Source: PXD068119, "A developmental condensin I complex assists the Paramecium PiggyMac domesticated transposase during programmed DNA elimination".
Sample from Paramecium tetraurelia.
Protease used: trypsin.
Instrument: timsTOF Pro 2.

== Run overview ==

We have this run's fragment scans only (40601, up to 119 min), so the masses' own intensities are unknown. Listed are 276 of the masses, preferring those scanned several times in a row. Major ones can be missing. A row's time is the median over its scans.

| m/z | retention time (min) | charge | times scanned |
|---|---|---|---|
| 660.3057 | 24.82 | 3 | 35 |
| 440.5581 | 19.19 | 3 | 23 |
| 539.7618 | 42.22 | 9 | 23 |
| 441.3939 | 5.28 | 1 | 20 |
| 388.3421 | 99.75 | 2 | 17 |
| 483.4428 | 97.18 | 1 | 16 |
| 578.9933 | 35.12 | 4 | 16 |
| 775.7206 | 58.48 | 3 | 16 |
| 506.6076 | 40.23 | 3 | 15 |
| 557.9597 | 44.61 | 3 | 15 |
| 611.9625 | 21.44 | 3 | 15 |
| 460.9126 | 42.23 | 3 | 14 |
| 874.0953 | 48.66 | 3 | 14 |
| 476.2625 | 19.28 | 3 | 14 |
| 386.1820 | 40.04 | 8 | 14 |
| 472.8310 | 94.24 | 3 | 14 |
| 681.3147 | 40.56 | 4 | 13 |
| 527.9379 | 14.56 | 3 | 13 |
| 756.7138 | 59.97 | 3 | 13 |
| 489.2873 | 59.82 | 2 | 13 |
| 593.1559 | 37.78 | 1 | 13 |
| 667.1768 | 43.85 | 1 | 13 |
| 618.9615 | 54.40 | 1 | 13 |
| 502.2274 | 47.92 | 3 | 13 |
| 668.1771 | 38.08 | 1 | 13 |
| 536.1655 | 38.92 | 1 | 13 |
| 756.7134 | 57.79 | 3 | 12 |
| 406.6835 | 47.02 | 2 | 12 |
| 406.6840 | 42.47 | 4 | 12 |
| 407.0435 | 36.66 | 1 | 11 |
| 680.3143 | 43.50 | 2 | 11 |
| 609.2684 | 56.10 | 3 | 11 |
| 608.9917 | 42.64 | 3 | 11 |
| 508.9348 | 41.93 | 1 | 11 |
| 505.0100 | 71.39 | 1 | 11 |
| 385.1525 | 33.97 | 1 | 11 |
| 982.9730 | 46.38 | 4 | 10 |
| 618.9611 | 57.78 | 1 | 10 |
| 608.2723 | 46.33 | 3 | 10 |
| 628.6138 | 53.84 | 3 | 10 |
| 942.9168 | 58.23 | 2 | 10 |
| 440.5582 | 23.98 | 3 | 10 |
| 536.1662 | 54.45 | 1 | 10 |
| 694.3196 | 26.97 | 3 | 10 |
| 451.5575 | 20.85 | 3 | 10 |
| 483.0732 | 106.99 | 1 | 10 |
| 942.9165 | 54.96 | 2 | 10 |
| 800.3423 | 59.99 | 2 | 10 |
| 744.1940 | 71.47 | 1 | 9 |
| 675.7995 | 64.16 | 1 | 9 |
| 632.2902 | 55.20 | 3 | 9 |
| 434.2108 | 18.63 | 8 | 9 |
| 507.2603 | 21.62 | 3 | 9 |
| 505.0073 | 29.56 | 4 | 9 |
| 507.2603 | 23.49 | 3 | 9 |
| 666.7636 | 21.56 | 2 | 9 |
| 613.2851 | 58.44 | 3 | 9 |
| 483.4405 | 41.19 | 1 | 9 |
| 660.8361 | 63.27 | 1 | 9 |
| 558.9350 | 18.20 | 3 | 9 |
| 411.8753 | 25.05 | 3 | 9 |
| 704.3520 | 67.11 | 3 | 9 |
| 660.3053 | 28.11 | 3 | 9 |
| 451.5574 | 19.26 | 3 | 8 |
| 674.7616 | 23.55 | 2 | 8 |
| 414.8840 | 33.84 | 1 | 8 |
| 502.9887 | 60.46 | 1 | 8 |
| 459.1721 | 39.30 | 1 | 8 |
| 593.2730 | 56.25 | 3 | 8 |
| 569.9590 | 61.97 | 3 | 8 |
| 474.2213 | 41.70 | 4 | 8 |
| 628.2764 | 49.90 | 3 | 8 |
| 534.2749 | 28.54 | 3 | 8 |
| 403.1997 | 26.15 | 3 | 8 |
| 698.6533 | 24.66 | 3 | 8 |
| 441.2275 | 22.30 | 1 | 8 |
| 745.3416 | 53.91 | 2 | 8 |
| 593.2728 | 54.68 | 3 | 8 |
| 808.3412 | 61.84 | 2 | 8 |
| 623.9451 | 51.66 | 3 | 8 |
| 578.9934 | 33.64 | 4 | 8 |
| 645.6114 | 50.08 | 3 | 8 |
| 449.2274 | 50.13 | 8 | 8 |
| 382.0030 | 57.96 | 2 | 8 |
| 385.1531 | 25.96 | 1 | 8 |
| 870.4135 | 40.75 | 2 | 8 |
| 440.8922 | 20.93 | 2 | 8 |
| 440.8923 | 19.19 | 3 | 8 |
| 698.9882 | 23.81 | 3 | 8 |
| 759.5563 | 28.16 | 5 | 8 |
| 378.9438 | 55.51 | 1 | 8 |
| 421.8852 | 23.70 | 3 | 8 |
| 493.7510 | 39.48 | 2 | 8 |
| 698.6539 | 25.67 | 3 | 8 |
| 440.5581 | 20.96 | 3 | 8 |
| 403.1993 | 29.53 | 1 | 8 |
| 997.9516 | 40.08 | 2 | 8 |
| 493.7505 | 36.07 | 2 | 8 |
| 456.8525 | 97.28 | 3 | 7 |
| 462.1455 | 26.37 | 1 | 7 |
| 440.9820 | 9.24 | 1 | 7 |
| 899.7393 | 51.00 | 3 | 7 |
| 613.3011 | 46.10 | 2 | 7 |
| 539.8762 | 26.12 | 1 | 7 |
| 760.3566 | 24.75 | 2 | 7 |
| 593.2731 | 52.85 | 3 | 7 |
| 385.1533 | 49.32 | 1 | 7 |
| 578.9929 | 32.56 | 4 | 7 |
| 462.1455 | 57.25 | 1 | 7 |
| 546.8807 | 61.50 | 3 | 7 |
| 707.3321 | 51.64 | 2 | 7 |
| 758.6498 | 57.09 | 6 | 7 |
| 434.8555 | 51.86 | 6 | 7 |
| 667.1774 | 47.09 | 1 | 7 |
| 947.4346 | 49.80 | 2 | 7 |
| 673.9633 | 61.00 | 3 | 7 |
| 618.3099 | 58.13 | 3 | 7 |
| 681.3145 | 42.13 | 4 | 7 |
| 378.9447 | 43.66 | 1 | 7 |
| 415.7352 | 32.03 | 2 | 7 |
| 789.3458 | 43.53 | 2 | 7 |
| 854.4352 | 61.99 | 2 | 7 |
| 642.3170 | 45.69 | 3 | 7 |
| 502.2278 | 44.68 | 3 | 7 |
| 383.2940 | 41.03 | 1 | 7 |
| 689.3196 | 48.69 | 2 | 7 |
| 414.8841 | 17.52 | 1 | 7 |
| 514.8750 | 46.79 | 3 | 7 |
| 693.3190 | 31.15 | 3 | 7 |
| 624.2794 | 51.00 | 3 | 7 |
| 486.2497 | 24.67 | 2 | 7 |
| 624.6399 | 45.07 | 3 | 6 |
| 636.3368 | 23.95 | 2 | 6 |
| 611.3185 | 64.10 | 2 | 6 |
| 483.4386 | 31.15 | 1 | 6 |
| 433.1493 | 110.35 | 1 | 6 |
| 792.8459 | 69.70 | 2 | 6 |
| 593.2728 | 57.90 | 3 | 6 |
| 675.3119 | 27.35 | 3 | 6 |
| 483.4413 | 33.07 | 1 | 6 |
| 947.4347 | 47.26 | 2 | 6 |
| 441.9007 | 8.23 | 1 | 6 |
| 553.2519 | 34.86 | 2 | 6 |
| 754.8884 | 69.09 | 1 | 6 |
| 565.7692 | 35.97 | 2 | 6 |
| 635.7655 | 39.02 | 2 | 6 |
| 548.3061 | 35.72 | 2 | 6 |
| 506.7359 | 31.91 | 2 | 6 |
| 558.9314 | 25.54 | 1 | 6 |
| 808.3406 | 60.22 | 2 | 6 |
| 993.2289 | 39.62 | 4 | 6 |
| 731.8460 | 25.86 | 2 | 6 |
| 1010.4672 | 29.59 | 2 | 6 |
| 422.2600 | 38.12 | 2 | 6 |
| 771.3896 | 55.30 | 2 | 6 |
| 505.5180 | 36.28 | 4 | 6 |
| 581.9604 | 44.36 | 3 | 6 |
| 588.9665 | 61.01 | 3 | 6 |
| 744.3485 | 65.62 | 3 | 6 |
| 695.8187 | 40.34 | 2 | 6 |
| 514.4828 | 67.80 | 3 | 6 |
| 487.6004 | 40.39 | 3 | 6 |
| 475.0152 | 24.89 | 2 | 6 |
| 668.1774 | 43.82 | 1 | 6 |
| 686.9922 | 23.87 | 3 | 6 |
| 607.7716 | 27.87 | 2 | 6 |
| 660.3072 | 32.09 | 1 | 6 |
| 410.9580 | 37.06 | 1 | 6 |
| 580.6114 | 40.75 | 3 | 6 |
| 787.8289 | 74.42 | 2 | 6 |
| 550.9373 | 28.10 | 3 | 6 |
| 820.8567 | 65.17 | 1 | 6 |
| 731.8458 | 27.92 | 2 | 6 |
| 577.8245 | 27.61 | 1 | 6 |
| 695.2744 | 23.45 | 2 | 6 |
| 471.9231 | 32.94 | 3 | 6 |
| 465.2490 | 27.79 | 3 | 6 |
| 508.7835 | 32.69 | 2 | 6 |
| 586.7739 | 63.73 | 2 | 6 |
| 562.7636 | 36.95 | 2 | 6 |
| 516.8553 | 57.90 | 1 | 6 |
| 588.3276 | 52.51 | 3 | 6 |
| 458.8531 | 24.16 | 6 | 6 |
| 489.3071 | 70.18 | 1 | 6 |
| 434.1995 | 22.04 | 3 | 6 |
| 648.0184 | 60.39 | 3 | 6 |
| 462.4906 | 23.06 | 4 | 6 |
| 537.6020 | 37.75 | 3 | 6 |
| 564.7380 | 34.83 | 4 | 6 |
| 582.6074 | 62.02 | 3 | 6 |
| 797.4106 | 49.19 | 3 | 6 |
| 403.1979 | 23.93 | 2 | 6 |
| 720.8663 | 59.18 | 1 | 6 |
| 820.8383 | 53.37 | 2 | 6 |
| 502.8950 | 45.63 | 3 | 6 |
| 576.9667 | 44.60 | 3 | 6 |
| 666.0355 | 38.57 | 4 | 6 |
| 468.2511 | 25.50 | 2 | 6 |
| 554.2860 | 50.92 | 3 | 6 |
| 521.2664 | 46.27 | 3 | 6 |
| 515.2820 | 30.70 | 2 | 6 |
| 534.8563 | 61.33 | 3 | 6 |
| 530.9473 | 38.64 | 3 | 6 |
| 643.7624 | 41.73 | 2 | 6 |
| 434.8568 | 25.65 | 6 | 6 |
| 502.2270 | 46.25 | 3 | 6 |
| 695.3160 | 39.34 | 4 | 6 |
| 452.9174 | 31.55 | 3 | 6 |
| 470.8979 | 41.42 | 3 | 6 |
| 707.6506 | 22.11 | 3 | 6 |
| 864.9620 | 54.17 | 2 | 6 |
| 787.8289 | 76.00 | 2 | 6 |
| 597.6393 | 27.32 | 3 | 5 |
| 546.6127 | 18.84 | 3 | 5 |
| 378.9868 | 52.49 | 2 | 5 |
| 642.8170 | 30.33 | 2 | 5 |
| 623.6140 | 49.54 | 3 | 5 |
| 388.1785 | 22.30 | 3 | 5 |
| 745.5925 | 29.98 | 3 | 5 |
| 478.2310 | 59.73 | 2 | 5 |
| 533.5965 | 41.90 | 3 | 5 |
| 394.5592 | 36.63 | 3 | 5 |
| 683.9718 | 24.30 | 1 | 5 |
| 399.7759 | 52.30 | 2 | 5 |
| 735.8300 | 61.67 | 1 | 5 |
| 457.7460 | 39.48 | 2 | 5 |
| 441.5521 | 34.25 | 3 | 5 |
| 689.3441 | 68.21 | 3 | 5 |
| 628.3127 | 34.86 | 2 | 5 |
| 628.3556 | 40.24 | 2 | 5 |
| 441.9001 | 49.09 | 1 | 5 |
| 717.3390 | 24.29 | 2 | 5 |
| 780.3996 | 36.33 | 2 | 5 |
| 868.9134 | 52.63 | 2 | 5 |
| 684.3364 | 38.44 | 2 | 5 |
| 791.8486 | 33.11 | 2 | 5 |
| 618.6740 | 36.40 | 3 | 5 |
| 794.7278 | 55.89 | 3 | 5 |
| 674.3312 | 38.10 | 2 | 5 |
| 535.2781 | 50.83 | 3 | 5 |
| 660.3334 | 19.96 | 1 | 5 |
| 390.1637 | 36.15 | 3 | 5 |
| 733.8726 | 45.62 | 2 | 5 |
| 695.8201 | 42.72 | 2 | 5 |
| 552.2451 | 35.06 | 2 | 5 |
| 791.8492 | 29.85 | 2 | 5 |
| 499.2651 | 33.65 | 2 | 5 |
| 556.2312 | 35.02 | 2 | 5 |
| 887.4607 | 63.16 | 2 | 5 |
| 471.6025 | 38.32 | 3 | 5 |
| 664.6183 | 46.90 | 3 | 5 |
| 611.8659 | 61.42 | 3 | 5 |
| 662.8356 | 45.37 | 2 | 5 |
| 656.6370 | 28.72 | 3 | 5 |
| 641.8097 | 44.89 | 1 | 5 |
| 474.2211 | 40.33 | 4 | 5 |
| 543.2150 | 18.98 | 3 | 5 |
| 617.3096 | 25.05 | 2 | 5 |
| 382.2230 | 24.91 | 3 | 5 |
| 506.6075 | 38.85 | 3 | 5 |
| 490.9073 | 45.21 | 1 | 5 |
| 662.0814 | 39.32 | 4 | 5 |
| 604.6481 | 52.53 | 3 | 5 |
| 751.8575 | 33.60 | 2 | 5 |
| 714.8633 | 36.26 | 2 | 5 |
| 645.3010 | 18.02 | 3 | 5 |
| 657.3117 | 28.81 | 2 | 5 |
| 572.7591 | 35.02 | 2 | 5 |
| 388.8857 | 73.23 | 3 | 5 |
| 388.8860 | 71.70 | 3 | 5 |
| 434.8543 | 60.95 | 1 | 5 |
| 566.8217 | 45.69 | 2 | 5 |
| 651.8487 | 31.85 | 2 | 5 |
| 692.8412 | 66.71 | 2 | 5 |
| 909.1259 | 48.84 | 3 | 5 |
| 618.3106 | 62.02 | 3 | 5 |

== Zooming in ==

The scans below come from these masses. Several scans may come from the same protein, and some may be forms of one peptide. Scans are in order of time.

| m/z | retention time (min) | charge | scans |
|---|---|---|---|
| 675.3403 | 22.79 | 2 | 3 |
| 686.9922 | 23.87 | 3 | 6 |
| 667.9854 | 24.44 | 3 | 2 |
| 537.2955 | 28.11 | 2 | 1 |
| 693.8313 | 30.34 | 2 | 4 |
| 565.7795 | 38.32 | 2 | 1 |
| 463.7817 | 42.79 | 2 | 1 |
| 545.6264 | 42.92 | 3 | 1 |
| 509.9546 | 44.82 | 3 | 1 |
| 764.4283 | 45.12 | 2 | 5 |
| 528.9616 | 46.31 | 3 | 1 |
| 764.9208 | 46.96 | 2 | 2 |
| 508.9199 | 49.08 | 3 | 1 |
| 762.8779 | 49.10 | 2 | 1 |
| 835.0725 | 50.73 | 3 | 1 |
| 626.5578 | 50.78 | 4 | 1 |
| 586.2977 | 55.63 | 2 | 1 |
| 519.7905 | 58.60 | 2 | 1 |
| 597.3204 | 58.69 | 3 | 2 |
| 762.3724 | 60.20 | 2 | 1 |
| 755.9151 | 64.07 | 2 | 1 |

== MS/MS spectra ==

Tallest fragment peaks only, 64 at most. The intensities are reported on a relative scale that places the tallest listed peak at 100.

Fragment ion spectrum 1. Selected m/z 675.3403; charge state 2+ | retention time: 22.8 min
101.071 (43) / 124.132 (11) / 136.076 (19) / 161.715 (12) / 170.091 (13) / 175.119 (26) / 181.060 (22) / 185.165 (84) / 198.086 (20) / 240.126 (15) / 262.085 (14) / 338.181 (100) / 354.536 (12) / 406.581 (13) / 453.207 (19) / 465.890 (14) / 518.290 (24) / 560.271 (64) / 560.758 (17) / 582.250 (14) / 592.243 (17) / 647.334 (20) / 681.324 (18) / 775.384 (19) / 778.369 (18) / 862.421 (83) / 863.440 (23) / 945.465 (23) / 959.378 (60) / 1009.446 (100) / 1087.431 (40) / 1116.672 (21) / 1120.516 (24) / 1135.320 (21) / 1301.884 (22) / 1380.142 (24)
ID: VIQM[Oxidation]SQETLER (99%)
Source protein: SWIRM domain-containing protein (GSPATT00006560001, A0C5J4)
Explained peaks: 175.119 -> y1, 518.290 -> y4, 647.334 -> y5, 775.384 -> y6, 862.421 -> y7, 1009.446 -> y8, 1120.516 -> y9-NH3, 560.758 -> y9-NH3++, 185.165 -> a2, 101.071 -> Imm-Q

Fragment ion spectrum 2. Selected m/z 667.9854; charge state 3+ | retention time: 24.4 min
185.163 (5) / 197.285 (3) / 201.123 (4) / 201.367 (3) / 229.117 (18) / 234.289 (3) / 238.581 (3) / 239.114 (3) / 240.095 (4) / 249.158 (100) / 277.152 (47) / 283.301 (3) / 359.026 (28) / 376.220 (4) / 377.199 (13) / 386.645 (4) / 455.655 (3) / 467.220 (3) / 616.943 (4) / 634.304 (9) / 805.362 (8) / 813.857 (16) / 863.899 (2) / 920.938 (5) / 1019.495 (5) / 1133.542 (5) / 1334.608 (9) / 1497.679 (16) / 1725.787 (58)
ID: YLVEYSNNEQKQETEK (99%)
Source protein: SH2 domain-containing protein (GSPATT00016879001, A0DHH5)
Explained peaks: 377.199 -> y3, 634.304 -> y5, 1019.495 -> y8, 1133.542 -> y9, 1334.608 -> y11, 1497.679 -> y12, 813.857 -> y13++, 1725.787 -> y14, 277.152 -> b2, 376.220 -> b3, 863.899 -> b14++, 805.362 -> y13-NH3++, 249.158 -> a2, 201.123 -> int. VE-CO, 229.117 -> int. VE

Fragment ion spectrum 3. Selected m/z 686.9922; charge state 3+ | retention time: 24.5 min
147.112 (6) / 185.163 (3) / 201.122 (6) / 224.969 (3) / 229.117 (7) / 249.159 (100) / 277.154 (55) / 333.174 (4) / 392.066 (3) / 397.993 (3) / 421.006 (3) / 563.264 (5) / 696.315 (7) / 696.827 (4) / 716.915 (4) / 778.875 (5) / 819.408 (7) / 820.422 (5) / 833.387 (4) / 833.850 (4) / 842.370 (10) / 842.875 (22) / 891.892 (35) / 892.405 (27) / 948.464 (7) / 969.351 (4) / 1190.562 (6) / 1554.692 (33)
Against scan 2, the neutral mass is about 57.02 Da heavier. The peaks in common include scan 2's b2. Shifted by that mass, divided by the ion's charge: that scan's y9 to 1190.562, y12 to 1554.692, y13++ to 842.370.
ID: YLVEYSNNEQKQETE[Carbamidomethyl]K (70%)
Source protein: SH2 domain-containing protein (GSPATT00016879001, A0DHH5), if the peptide is right
Explained peaks: 147.112 -> y1, 333.174 -> y2, 563.264 -> y4, 819.408 -> y6, 1190.562 -> y9, 696.315 -> y11++, 1554.692 -> y12, 842.370 -> y13++, 891.892 -> y14++, 948.464 -> y15++, 277.154 -> b2, 833.850 -> y13-NH3++, 249.159 -> a2, 201.122 -> int. VE-CO, 229.117 -> int. VE

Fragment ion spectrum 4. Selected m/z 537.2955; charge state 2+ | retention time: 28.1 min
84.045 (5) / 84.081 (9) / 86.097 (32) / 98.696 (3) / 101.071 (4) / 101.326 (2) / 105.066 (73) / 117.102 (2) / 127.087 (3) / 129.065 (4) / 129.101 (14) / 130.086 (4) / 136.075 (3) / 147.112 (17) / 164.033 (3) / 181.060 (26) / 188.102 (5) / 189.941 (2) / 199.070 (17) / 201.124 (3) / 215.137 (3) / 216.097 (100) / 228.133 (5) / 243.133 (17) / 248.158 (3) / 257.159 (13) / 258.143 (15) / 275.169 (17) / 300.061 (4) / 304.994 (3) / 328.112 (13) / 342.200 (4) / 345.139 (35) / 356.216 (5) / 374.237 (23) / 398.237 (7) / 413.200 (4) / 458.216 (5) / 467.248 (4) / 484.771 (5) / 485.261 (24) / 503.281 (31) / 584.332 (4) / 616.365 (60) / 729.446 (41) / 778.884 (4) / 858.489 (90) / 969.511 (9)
ID: SQEIIEVQK (99%)
Source protein: SH2 domain-containing protein (GSPATT00016879001, A0DHH5)
Explained peaks: 147.112 -> y1, 275.169 -> y2, 374.237 -> y3, 503.281 -> y4, 616.365 -> y5, 729.446 -> y6, 858.489 -> y7, 216.097 -> b2, 345.139 -> b3, 129.101 -> y1-H2O, 130.086 -> y1-NH3, 257.159 -> y2-H2O, 258.143 -> y2-NH3, 484.771 -> y8-H2O++, 485.261 -> y8-NH3++, 199.070 -> b2-NH3, 328.112 -> b3-NH3, 188.102 -> a2, 215.137 -> int. EI-CO, 228.133 -> int. VQ, 243.133 -> int. EI, 342.200 -> int. IEV, 356.216 -> int. EII, 84.045 -> Imm-E-H2O, 84.081 -> Imm-K-NH3, 86.097 -> Imm-L/I, 101.071 -> Imm-Q

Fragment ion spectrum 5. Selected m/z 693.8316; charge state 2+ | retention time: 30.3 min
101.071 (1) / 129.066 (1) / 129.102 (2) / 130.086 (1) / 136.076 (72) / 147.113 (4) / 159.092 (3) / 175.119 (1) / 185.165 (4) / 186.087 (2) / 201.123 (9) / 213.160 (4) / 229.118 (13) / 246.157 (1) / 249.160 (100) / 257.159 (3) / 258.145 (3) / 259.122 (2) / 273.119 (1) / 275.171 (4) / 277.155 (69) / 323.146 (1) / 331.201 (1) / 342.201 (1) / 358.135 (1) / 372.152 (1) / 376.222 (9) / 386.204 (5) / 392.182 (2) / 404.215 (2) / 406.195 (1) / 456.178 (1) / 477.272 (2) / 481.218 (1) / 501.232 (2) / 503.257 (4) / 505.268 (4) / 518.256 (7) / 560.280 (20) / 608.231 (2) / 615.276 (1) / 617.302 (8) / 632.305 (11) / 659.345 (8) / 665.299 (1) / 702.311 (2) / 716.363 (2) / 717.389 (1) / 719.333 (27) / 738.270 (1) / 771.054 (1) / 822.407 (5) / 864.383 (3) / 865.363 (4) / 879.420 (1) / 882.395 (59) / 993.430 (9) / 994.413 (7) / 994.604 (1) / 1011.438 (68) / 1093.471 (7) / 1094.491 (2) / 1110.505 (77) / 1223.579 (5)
Against scan 2, the neutral mass is about 615.29 Da lighter. Recurring here: that scan's b2 and b3. Moved by the same mass: that scan's y8 to 404.215 (y3 here), y9 to 518.256 (y4 here), y11 to 719.333 (y6 here), y12 to 882.395 (y7 here), y14 to 1110.505 (y9 here).
ID: YLVEYSNNEQK (99%)
Source protein: SH2 domain-containing protein (GSPATT00016879001, A0DHH5)
Explained peaks: 147.113 -> y1, 275.171 -> y2, 404.215 -> y3, 518.256 -> y4, 632.305 -> y5, 719.333 -> y6, 882.395 -> y7, 1011.438 -> y8, 1110.505 -> y9, 1223.579 -> y10, 277.155 -> b2, 376.222 -> b3, 505.268 -> b4, 129.102 -> y1-H2O, 130.086 -> y1-NH3, 257.159 -> y2-H2O, 258.145 -> y2-NH3, 386.204 -> y3-H2O, 501.232 -> y4-NH3, 615.276 -> y5-NH3, 702.311 -> y6-NH3, 864.383 -> y7-H2O, 865.363 -> y7-NH3, 993.430 -> y8-H2O, 994.413 -> y8-NH3, 1093.471 -> y9-NH3, 1094.491 -> b9-H2O, 249.160 -> a2, 477.272 -> a4, 185.165 -> int. LV-CO, 201.123 -> int. VE-CO, 213.160 -> int. LV, 229.118 -> int. VE, 342.201 -> int. LVE, 358.135 -> int. NNE, 372.152 -> int. NEQ, 392.182 -> int. VEY, 101.071 -> Imm-Q, 136.076 -> Imm-Y

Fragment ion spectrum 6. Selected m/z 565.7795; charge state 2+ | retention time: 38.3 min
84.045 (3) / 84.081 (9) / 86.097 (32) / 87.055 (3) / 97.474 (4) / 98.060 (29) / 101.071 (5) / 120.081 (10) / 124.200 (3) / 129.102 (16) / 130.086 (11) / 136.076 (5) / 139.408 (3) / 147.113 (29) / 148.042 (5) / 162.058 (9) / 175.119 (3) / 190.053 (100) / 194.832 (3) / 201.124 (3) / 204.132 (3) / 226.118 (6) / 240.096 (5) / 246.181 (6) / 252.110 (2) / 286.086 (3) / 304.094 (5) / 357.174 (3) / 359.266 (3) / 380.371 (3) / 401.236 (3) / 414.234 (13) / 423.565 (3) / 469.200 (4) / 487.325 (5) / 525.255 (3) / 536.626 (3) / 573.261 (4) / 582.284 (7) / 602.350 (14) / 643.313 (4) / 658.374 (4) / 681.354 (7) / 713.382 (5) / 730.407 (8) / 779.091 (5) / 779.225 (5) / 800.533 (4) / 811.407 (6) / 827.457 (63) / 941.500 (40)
ID: [Acetyl]-M[Oxidation]NPQDQLVK (99%)
Source protein: SWIRM domain-containing protein (GSPATT00006560001, A0C5J4)
Explained peaks: 147.113 -> y1, 246.181 -> y2, 359.266 -> y3, 487.325 -> y4, 602.350 -> y5, 730.407 -> y6, 827.457 -> y7, 414.234 -> y7++, 941.500 -> y8, 190.053 -> b1, 304.094 -> b2, 129.102 -> y1-H2O, 130.086 -> y1-NH3, 713.382 -> y6-NH3, 240.096 -> b2-CH4SO, 286.086 -> b2-H2O, 162.058 -> a1, 226.118 -> int. PQ, 357.174 -> int. DQL, 469.200 -> int. PQDQ, 582.284 -> int. PQDQL, 681.354 -> int. PQDQLV, 84.045 -> Imm-Q-NH3, 84.081 -> Imm-K-NH3, 86.097 -> Imm-L/I, 87.055 -> Imm-N, 101.071 -> Imm-Q

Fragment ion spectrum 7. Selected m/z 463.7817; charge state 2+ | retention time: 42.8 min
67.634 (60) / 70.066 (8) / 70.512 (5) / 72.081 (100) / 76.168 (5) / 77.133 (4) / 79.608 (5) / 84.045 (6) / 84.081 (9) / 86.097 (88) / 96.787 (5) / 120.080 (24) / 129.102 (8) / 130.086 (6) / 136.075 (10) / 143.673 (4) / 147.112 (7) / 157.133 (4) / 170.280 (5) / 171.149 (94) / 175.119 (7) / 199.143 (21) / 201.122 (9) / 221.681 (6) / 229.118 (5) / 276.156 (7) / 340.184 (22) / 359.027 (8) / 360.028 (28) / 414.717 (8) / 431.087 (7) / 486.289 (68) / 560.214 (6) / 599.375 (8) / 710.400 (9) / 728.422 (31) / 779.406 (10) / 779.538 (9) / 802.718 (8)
ID: VVEIPLEK (98%)
Source protein: a variant or close relative of Uncharacterized protein (GSPATT00010372001, A0CTM1)
Explained peaks: 147.112 -> y1, 276.156 -> y2, 486.289 -> y4, 599.375 -> y5, 728.422 -> y6, 199.143 -> b2, 129.102 -> y1-H2O, 130.086 -> y1-NH3, 710.400 -> y6-H2O, 171.149 -> a2, 201.122 -> int. VE-CO, 229.118 -> int. VE, 340.184 -> int. EIP, 70.066 -> Imm-P, 72.081 -> Imm-V, 84.045 -> Imm-E-H2O, 84.081 -> Imm-K-NH3, 86.097 -> Imm-L/I

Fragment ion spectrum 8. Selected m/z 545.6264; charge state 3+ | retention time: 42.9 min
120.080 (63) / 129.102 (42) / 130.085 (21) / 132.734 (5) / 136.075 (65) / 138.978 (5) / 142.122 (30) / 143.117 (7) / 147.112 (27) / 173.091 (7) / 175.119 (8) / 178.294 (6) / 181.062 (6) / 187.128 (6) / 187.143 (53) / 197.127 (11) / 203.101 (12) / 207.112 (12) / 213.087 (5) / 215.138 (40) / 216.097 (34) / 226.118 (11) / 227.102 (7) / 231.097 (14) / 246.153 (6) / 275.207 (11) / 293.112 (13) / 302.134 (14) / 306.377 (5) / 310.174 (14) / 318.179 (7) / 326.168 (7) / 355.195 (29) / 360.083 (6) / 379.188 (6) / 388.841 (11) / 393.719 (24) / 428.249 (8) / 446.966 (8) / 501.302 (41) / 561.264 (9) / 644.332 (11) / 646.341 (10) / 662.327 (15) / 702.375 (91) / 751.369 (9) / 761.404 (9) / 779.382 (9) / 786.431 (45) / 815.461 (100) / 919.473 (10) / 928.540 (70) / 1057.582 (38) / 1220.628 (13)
ID: LTEAYEILSNPEKK (99%)
Source protein: Uncharacterized protein (GSPATT00010372001, A0CTM1)
Explained peaks: 147.112 -> y1, 275.207 -> y2, 501.302 -> y4, 702.375 -> y6, 815.461 -> y7, 928.540 -> y8, 1057.582 -> y9, 646.341 -> y11++, 215.138 -> b2, 129.102 -> y1-H2O, 130.085 -> y1-NH3, 197.127 -> b2-H2O, 326.168 -> b3-H2O, 187.143 -> a2, 203.101 -> int. TE-CO, 213.087 -> int. TE-H2O, 227.102 -> int. PE, 231.097 -> int. TE, 293.112 -> int. YE, 302.134 -> int. TEA, 355.195 -> int. PEK, 428.249 -> int. ILSN, 136.075 -> Imm-Y

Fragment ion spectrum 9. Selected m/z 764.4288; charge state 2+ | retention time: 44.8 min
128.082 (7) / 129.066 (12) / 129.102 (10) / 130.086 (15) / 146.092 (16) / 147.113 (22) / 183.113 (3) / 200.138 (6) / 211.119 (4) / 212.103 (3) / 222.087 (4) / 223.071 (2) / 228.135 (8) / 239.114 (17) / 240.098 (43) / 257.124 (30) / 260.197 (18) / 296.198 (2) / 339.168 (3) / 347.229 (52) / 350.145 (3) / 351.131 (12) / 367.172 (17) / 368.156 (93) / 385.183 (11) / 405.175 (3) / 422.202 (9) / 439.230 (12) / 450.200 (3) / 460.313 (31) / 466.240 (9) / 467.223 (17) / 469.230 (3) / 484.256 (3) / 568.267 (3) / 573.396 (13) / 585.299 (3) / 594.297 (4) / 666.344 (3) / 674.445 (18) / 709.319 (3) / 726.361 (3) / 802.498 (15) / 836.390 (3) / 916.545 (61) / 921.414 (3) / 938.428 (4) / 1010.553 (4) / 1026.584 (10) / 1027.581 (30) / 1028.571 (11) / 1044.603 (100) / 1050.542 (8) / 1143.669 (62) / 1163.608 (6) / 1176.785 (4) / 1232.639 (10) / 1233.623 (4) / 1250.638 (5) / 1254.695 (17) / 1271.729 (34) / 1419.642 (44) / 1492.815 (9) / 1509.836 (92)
ID: QQQVQNQTLLSLK (99%)
Source protein: SH2 domain-containing protein (GSPATT00016879001, A0DHH5)
Explained peaks: 147.113 -> y1, 260.197 -> y2, 347.229 -> y3, 460.313 -> y4, 573.396 -> y5, 674.445 -> y6, 802.498 -> y7, 916.545 -> y8, 1044.603 -> y9, 1143.669 -> y10, 1271.729 -> y11, 257.124 -> b2, 385.183 -> b3, 484.256 -> b4, 129.102 -> y1-H2O, 130.086 -> y1-NH3, 1026.584 -> y9-H2O, 1027.581 -> y9-NH3, 1254.695 -> y11-NH3, 239.114 -> b2-H2O, 240.098 -> b2-NH3, 367.172 -> b3-H2O, 368.156 -> b3-NH3, 466.240 -> b4-H2O, 467.223 -> b4-NH3, 594.297 -> b5-H2O, 709.319 -> b6-NH3, 938.428 -> b8-NH3, 1163.608 -> b10-H2O, 1250.638 -> b11-H2O, 200.138 -> int. QV-CO, 228.135 -> int. QV

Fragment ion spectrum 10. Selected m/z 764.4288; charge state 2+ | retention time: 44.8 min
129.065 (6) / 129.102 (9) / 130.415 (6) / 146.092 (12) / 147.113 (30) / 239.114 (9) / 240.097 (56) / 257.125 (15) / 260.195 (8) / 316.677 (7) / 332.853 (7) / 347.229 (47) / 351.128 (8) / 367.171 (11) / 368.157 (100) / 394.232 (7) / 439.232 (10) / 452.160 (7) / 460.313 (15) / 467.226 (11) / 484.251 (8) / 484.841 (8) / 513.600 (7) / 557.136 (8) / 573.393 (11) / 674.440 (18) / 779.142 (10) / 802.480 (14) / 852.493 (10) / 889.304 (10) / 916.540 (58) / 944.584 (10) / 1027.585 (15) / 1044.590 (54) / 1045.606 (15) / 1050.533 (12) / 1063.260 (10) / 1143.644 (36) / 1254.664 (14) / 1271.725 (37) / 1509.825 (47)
Same precursor as scan 9 and at about the same time. Recurring here: that scan's y3, y4, y5, y6, y8, y9, y10 and y11.
ID: QQQVQNQTLLSLK (99%)
Source protein: SH2 domain-containing protein (GSPATT00016879001, A0DHH5)
Explained peaks: 147.113 -> y1, 260.195 -> y2, 347.229 -> y3, 460.313 -> y4, 573.393 -> y5, 674.440 -> y6, 916.540 -> y8, 1044.590 -> y9, 1143.644 -> y10, 1271.725 -> y11, 257.125 -> b2, 484.251 -> b4, 129.102 -> y1-H2O, 1027.585 -> y9-NH3, 239.114 -> b2-H2O, 240.097 -> b2-NH3, 367.171 -> b3-H2O, 368.157 -> b3-NH3, 467.226 -> b4-NH3, 1050.533 -> b9-H2O

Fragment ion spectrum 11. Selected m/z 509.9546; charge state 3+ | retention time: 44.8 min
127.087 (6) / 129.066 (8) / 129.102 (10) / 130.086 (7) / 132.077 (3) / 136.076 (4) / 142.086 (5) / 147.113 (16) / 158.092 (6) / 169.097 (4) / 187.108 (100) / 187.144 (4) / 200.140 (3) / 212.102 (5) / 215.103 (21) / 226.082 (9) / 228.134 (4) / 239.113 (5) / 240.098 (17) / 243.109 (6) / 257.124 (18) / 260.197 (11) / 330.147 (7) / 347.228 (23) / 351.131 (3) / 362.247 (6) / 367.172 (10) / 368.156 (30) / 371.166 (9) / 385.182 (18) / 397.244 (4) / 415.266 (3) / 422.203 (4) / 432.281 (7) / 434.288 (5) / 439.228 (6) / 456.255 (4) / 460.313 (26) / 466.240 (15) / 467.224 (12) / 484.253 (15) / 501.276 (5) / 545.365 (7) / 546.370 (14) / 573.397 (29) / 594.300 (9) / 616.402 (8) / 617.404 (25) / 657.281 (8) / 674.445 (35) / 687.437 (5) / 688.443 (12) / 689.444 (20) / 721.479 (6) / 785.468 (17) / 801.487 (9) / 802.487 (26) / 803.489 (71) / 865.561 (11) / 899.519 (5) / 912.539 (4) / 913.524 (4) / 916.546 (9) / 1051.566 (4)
The same neutral mass as scan 9, in a different charge state and at about the same time. Shared peaks include scan 9's b4, y1, y2, y3, y4, y5, y6 and y8.
ID: QQQVQNQTLLSLK (99%)
Source protein: SH2 domain-containing protein (GSPATT00016879001, A0DHH5)
Explained peaks: 147.113 -> y1, 260.197 -> y2, 347.228 -> y3, 460.313 -> y4, 573.397 -> y5, 674.445 -> y6, 916.546 -> y8, 257.124 -> b2, 385.182 -> b3, 484.253 -> b4, 129.102 -> y1-H2O, 130.086 -> y1-NH3, 899.519 -> y8-NH3, 239.113 -> b2-H2O, 240.098 -> b2-NH3, 367.172 -> b3-H2O, 368.156 -> b3-NH3, 466.240 -> b4-H2O, 467.224 -> b4-NH3, 594.300 -> b5-H2O, 456.255 -> a4, 371.166 -> int. QNQ

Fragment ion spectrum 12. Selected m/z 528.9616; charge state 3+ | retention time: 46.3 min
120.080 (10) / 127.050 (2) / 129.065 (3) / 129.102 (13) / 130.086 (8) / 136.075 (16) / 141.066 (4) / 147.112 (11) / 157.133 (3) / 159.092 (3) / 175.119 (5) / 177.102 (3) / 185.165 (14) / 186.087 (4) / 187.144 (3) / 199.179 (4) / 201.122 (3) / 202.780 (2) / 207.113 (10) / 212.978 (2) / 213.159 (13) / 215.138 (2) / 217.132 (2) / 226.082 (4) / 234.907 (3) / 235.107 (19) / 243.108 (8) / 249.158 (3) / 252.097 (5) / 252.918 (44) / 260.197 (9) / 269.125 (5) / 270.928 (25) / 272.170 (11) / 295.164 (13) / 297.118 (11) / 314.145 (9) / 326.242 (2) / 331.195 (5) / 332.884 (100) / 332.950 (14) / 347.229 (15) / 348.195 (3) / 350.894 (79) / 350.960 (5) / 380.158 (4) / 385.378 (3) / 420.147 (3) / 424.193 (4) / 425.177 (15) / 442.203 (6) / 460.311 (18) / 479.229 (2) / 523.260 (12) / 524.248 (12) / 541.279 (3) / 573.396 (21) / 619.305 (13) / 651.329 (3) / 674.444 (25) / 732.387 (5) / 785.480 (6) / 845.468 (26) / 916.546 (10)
Against scan 9, the neutral mass is about 57.02 Da heavier. The peaks in common include scan 9's y1, y2, y3, y4, y5, y6 and y8. Shifted by that mass: that scan's b2 to 314.145, b3 to 442.203.
ID: [Carbamidomethyl]-QQQVQNQTLLSLK (70%)
Source protein: SH2 domain-containing protein (GSPATT00016879001, A0DHH5), if the peptide is right
Explained peaks: 147.112 -> y1, 260.197 -> y2, 347.229 -> y3, 460.311 -> y4, 573.396 -> y5, 674.444 -> y6, 916.546 -> y8, 186.087 -> b1, 314.145 -> b2, 442.203 -> b3, 129.102 -> y1-H2O, 130.086 -> y1-NH3, 785.480 -> y7-NH3, 297.118 -> b2-NH3, 424.193 -> b3-H2O, 425.177 -> b3-NH3, 523.260 -> b4-H2O, 524.248 -> b4-NH3

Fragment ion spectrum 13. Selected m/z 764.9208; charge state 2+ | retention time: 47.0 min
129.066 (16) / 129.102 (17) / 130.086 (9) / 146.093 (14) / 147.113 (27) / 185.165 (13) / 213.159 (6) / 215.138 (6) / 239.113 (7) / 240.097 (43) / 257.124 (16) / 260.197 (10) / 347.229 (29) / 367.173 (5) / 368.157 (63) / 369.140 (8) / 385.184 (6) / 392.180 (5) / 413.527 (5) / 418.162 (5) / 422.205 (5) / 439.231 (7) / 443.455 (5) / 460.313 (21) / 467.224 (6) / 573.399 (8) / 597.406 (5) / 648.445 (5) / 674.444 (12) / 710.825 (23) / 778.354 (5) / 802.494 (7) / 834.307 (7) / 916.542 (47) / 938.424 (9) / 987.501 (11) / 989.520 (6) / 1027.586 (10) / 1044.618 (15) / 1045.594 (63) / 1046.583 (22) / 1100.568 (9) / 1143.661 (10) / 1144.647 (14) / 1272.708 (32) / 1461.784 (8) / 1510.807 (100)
Relative to scan 9, the neutral mass is about 0.98 Da heavier. Shared peaks include scan 9's y1, y2, y3, y4, y5, y6, y7 and y8. Shifted by that mass: that scan's y9 to 1045.594, y10 to 1144.647, y11 to 1272.708.
ID: QQQVQ[Deamidated]NQTLLSLK (98%)
Source protein: SH2 domain-containing protein (GSPATT00016879001, A0DHH5)
Explained peaks: 147.113 -> y1, 260.197 -> y2, 347.229 -> y3, 460.313 -> y4, 573.399 -> y5, 674.444 -> y6, 802.494 -> y7, 916.542 -> y8, 1045.594 -> y9, 1144.647 -> y10, 1272.708 -> y11, 257.124 -> b2, 385.184 -> b3, 129.102 -> y1-H2O, 130.086 -> y1-NH3, 1027.586 -> y9-H2O, 239.113 -> b2-H2O, 240.097 -> b2-NH3, 367.173 -> b3-H2O, 368.157 -> b3-NH3, 467.224 -> b4-NH3, 938.424 -> b8-H2O, 215.138 -> int. TL

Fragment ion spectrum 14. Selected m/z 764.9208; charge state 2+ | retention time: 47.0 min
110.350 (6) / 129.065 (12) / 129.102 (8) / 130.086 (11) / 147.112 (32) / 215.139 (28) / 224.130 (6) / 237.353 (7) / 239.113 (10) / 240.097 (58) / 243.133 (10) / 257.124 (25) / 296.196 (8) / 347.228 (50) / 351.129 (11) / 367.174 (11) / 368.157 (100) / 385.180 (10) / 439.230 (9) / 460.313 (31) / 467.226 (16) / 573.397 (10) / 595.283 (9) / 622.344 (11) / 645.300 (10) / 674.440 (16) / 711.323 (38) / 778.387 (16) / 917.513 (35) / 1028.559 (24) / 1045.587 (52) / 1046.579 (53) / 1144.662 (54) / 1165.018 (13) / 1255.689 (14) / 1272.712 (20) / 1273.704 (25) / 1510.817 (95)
Same precursor as scan 13 and at about the same time. A modification may sit on another residue here, which would move the fragments between the two sites. Shared peaks include that scan's y1, y3, y4, y5, y6, y9, y10 and y11.
ID: QQQVQN[Deamidated]QTLLSLK (60%); alternatively QQQVQNQ[Deamidated]TLLSLK (40%)
Source protein: SH2 domain-containing protein (GSPATT00016879001, A0DHH5)
Explained peaks, assuming the first: 147.112 -> y1, 347.228 -> y3, 460.313 -> y4, 573.397 -> y5, 674.440 -> y6, 1045.587 -> y9, 1144.662 -> y10, 1272.712 -> y11, 257.124 -> b2, 385.180 -> b3, 129.102 -> y1-H2O, 130.086 -> y1-NH3, 1028.559 -> y9-NH3, 1255.689 -> y11-NH3, 239.113 -> b2-H2O, 240.097 -> b2-NH3, 367.174 -> b3-H2O, 368.157 -> b3-NH3, 467.226 -> b4-NH3, 595.283 -> b5-NH3, 215.139 -> int. TL, 1273.704 -> y11 M+1

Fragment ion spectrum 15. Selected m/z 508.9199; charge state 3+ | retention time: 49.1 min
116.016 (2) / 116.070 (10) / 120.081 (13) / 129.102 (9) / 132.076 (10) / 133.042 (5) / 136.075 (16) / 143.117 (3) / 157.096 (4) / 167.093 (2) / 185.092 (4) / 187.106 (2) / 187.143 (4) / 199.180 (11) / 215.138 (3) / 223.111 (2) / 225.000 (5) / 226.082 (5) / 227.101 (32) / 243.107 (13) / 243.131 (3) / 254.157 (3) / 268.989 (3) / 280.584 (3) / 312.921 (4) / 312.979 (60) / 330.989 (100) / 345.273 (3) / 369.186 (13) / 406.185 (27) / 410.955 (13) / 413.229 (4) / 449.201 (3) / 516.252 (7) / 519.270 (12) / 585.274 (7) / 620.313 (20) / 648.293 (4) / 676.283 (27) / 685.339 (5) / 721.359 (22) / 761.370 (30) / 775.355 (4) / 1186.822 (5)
ID: NQPSTYLTTIAC[Carbamidomethyl]R (90%)
Source protein: SWIRM domain-containing protein (GSPATT00006560001, A0C5J4)
Explained peaks: 406.185 -> y3, 519.270 -> y4, 620.313 -> y5, 721.359 -> y6, 243.107 -> b2, 226.082 -> b2-NH3, 449.201 -> int. PSTY, 133.042 -> Imm-C(cam), 136.075 -> Imm-Y

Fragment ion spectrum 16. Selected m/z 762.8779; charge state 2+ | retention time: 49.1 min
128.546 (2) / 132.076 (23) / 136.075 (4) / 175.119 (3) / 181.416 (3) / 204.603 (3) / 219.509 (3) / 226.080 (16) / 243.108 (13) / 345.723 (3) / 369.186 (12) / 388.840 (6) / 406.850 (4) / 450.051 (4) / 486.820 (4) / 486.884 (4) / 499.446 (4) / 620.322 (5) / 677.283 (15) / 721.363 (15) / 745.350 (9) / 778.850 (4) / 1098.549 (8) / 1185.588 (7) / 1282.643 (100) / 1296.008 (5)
The same neutral mass as scan 15, in a different charge state and at about the same time. Recurring here: that scan's b2, y5 and y6.
ID: NQPSTYLTTIAC[Carbamidomethyl]R (99%)
Source protein: SWIRM domain-containing protein (GSPATT00006560001, A0C5J4)
Explained peaks: 175.119 -> y1, 620.322 -> y5, 721.363 -> y6, 1098.549 -> y9, 1185.588 -> y10, 1282.643 -> y11, 243.108 -> b2, 226.080 -> b2-NH3, 136.075 -> Imm-Y

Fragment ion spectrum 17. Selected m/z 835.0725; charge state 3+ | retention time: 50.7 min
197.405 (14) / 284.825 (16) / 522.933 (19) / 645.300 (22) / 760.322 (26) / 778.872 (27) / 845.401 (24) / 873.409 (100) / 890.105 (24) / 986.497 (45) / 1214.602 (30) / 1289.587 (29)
ID: KNDC[Carbamidomethyl]ELILIDPQDDSDIKPM[Oxidation]K (60%)
Source protein: SH2 domain-containing protein (GSPATT00016879001, A0DHH5), if the peptide is right
Explained peaks: 1289.587 -> y11, 645.300 -> y11++, 760.322 -> b6, 873.409 -> b7, 986.497 -> b8, 1214.602 -> b10

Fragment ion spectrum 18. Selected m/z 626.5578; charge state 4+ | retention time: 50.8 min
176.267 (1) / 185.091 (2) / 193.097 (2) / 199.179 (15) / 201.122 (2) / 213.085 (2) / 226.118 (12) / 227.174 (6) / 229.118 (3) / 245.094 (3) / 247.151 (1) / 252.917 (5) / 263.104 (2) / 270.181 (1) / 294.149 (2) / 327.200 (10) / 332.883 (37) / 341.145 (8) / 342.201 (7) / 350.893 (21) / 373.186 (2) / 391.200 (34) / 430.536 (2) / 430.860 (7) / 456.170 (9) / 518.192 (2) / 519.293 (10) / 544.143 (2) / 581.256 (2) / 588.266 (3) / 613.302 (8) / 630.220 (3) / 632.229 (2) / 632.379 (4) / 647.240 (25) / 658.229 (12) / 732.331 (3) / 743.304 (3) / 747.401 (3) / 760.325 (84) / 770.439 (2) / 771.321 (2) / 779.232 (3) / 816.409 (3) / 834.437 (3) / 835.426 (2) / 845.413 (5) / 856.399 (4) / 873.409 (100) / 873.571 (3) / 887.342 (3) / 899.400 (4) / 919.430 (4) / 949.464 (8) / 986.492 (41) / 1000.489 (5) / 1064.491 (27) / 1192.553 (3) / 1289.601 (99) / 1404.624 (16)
ID: KNDC[Carbamidomethyl]ELILIDPQDDSDIKPM[Oxidation]K (99%)
Source protein: SH2 domain-containing protein (GSPATT00016879001, A0DHH5)
Explained peaks: 294.149 -> y2, 391.200 -> y3, 519.293 -> y4, 632.379 -> y5, 747.401 -> y6, 834.437 -> y7, 949.464 -> y8, 1064.491 -> y9, 1192.553 -> y10, 1289.601 -> y11, 430.536 -> y11+++, 1404.624 -> y12, 647.240 -> b5, 760.325 -> b6, 873.409 -> b7, 986.492 -> b8, 327.200 -> y3-CH4SO, 373.186 -> y3-H2O, 770.439 -> y7-CH4SO, 1000.489 -> y9-CH4SO, 588.266 -> y10-NH3++, 226.118 -> b2-NH3, 341.145 -> b3-NH3, 630.220 -> b5-NH3, 743.304 -> b6-NH3, 732.331 -> a6, 845.413 -> a7, 185.091 -> int. DP-CO, 199.179 -> int. LI-CO, 201.122 -> int. ID-CO, 213.085 -> int. DP, 227.174 -> int. LI, 229.118 -> int. ID, 245.094 -> int. PM[Oxidation], 342.201 -> int. LID, 456.170 -> int. DPQD, 518.192 -> int. DC[Carbamidomethyl]EL, 658.229 -> int. PQDDSD

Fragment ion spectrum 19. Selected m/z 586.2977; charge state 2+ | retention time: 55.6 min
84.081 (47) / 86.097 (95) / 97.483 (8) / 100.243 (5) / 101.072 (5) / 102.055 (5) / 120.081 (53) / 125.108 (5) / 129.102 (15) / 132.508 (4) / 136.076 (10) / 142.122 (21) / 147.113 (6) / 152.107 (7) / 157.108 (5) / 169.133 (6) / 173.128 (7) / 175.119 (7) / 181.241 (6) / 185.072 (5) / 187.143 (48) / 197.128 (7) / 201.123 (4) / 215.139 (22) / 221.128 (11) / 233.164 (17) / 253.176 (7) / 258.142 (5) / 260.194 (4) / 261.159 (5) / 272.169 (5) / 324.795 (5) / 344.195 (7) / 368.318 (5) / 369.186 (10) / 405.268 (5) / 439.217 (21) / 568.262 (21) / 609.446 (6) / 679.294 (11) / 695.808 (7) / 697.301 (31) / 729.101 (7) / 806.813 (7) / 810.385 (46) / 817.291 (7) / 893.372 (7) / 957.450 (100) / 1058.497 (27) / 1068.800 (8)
ID: LTFLEEYEK (99%)
Source protein: SWIRM domain-containing protein (GSPATT00006560001, A0C5J4)
Explained peaks: 147.113 -> y1, 439.217 -> y3, 568.262 -> y4, 697.301 -> y5, 810.385 -> y6, 957.450 -> y7, 1058.497 -> y8, 215.139 -> b2, 129.102 -> y1-H2O, 258.142 -> y2-H2O, 679.294 -> y5-H2O, 197.128 -> b2-H2O, 344.195 -> b3-H2O, 187.143 -> a2, 233.164 -> int. FL-CO, 261.159 -> int. FL, 84.081 -> Imm-K-NH3, 86.097 -> Imm-L/I, 102.055 -> Imm-E, 120.081 -> Imm-F, 136.076 -> Imm-Y

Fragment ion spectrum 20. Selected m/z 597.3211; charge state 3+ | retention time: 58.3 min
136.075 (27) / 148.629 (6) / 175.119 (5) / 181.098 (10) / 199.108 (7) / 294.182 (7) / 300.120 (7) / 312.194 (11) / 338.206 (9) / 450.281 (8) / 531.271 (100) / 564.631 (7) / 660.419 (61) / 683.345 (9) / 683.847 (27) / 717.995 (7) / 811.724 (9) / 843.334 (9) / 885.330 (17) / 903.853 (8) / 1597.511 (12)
ID: LPTIPSDENYPIFKR (90%)
Source protein: SH2 domain-containing protein (GSPATT00016879001, A0DHH5)
Explained peaks: 175.119 -> y1, 450.281 -> y3, 660.419 -> y5, 683.345 -> y11++, 312.194 -> b3, 294.182 -> b3-H2O, 300.120 -> int. PSD, 136.075 -> Imm-Y

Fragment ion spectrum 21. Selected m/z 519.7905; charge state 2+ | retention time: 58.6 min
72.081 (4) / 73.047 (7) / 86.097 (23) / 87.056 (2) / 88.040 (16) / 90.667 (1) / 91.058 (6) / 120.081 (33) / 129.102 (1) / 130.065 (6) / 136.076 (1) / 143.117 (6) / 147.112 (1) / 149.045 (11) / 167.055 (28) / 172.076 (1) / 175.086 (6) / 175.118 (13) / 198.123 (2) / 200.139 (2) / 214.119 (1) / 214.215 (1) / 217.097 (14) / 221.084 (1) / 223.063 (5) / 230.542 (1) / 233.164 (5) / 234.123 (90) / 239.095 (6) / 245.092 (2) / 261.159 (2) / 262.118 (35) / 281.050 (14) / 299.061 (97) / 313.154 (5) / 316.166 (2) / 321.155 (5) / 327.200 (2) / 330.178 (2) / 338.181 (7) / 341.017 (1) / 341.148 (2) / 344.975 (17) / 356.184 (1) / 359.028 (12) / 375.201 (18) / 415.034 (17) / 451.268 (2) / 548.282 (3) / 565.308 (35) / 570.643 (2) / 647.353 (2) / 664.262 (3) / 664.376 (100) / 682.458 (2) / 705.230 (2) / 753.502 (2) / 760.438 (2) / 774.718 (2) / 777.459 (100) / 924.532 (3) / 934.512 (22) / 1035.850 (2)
ID: NFIVNLYR (99%)
Source protein: SWIRM domain-containing protein (GSPATT00006560001, A0C5J4)
Explained peaks: 175.118 -> y1, 338.181 -> y2, 451.268 -> y3, 565.308 -> y4, 664.376 -> y5, 777.459 -> y6, 924.532 -> y7, 262.118 -> b2, 375.201 -> b3, 321.155 -> y2-NH3, 548.282 -> y4-NH3, 647.353 -> y5-NH3, 760.438 -> y6-NH3, 245.092 -> b2-NH3, 87.056 -> a1, 234.123 -> a2, 214.119 -> int. VN, 233.164 -> int. FI-CO, 261.159 -> int. FI, 327.200 -> int. IVN, 72.081 -> Imm-V, 86.097 -> Imm-L/I, 120.081 -> Imm-F, 136.076 -> Imm-Y

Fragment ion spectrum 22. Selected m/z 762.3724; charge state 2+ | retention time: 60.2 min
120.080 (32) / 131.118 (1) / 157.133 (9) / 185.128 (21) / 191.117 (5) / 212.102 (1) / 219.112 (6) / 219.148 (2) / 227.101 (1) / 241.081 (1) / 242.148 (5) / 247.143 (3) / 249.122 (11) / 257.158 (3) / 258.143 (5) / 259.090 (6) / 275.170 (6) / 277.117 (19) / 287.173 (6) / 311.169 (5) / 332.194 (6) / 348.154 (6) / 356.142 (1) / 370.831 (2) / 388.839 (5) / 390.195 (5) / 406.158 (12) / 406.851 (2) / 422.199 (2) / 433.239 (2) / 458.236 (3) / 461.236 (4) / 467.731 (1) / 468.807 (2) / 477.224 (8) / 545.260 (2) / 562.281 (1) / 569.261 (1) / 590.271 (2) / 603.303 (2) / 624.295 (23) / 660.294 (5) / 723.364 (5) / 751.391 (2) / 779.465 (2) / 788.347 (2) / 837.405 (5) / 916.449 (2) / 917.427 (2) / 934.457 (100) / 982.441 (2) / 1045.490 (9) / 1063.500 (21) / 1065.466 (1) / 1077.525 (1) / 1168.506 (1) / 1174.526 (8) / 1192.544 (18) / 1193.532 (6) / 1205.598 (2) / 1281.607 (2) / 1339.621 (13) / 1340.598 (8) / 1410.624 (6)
ID: IAFEEPNVFSDQK (99%)
Source protein: SWIRM domain-containing protein (GSPATT00006560001, A0C5J4)
Explained peaks: 275.170 -> y2, 390.195 -> y3, 477.224 -> y4, 624.295 -> y5, 723.364 -> y6, 837.405 -> y7, 934.457 -> y8, 467.731 -> y8++, 1063.500 -> y9, 1192.544 -> y10, 1339.621 -> y11, 185.128 -> b2, 332.194 -> b3, 461.236 -> b4, 590.271 -> b5, 257.158 -> y2-H2O, 258.143 -> y2-NH3, 916.449 -> y8-H2O, 917.427 -> y8-NH3, 1045.490 -> y9-H2O, 1174.526 -> y10-H2O, 157.133 -> a2, 433.239 -> a4, 562.281 -> a5, 191.117 -> int. AF-CO, 212.102 -> int. PN, 219.112 -> int. AF, 219.148 -> int. VF-CO, 227.101 -> int. EP, 241.081 -> int. EE-H2O, 247.143 -> int. VF, 249.122 -> int. FE-CO, 259.090 -> int. EE, 277.117 -> int. FE, 311.169 -> int. PNV, 348.154 -> int. AFE, 356.142 -> int. EEP, 406.158 -> int. FEE, 458.236 -> int. PNVF, 660.294 -> int. PNVFSD, 120.080 -> Imm-F

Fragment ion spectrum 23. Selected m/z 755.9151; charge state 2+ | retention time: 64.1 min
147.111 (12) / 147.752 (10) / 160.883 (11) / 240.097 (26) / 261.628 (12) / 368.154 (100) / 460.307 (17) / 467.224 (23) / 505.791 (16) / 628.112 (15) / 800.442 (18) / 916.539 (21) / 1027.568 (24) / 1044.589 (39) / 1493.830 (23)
Relative to scan 11, this peptide measures about 17.03 Da lighter. Recurring here: scan 11's y1, y4 and y8. Moved by the same mass: that scan's b2 to 240.097, b3 to 368.154, b4 to 467.224.
ID: [Gln->pyro-Glu]-QQQVQNQTLLSLK (99%)
Source protein: SH2 domain-containing protein (GSPATT00016879001, A0DHH5)
Explained peaks: 147.111 -> y1, 460.307 -> y4, 916.539 -> y8, 1044.589 -> y9, 240.097 -> b2, 368.154 -> b3, 467.224 -> b4, 1027.568 -> y9-NH3

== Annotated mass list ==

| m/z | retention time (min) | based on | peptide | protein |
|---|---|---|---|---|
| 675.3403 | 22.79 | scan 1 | VIQM[Oxidation]SQETLER | SWIRM domain-containing protein (A0C5J4) |
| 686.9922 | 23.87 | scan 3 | YLVEYSNNEQKQETE[Carbamidomethyl]K (uncertain) | SH2 domain-containing protein (A0DHH5), if the peptide is right |
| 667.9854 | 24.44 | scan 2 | YLVEYSNNEQKQETEK | SH2 domain-containing protein (A0DHH5) |
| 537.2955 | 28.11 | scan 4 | SQEIIEVQK | SH2 domain-containing protein (A0DHH5) |
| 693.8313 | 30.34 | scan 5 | YLVEYSNNEQK | SH2 domain-containing protein (A0DHH5) |
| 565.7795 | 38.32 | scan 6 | [Acetyl]-M[Oxidation]NPQDQLVK | SWIRM domain-containing protein (A0C5J4) |
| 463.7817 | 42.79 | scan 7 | VVEIPLEK | a variant or close relative of Uncharacterized protein (A0CTM1) |
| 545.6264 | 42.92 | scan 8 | LTEAYEILSNPEKK | Uncharacterized protein (A0CTM1) |
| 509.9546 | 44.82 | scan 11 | QQQVQNQTLLSLK | SH2 domain-containing protein (A0DHH5) |
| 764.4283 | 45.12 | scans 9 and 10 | QQQVQNQTLLSLK | SH2 domain-containing protein (A0DHH5) |
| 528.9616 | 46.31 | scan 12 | [Carbamidomethyl]-QQQVQNQTLLSLK (uncertain) | SH2 domain-containing protein (A0DHH5), if the peptide is right |
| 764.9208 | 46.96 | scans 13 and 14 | QQQVQ[Deamidated]NQTLLSLK | SH2 domain-containing protein (A0DHH5) |
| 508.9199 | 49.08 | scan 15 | NQPSTYLTTIAC[Carbamidomethyl]R | SWIRM domain-containing protein (A0C5J4) |
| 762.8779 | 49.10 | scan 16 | NQPSTYLTTIAC[Carbamidomethyl]R | SWIRM domain-containing protein (A0C5J4) |
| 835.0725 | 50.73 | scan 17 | KNDC[Carbamidomethyl]ELILIDPQDDSDIKPM[Oxidation]K (uncertain) | SH2 domain-containing protein (A0DHH5), if the peptide is right |
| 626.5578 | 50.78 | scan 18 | KNDC[Carbamidomethyl]ELILIDPQDDSDIKPM[Oxidation]K | SH2 domain-containing protein (A0DHH5) |
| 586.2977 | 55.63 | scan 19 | LTFLEEYEK | SWIRM domain-containing protein (A0C5J4) |
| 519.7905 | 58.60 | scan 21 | NFIVNLYR | SWIRM domain-containing protein (A0C5J4) |
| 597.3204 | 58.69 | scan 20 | LPTIPSDENYPIFKR | SH2 domain-containing protein (A0DHH5) |
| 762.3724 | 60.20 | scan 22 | IAFEEPNVFSDQK | SWIRM domain-containing protein (A0C5J4) |
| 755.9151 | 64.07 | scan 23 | [Gln->pyro-Glu]-QQQVQNQTLLSLK | SH2 domain-containing protein (A0DHH5) |

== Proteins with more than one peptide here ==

- Scans 1, 6, 15, 16, 19, 21 and 22: 6 peptides of SWIRM domain-containing protein (GSPATT00006560001, A0C5J4). These scans cover residues 1-9, 208-228, 479-491, 539-549 and 580-588 of its 624 residues.
- Scans 2, 4, 5, 9, 10, 11, 13, 14, 18, 20 and 23: 6 peptides of SH2 domain-containing protein (GSPATT00016879001, A0DHH5). These scans cover residues 5-25, 39-54, 101-115, 173-185 and 282-290 of its 467 residues. Scans 3, 12 and 17 may belong here too.
- Scans 7 and 8: 2 peptides of Uncharacterized protein (GSPATT00010372001, A0CTM1) or of its close relatives.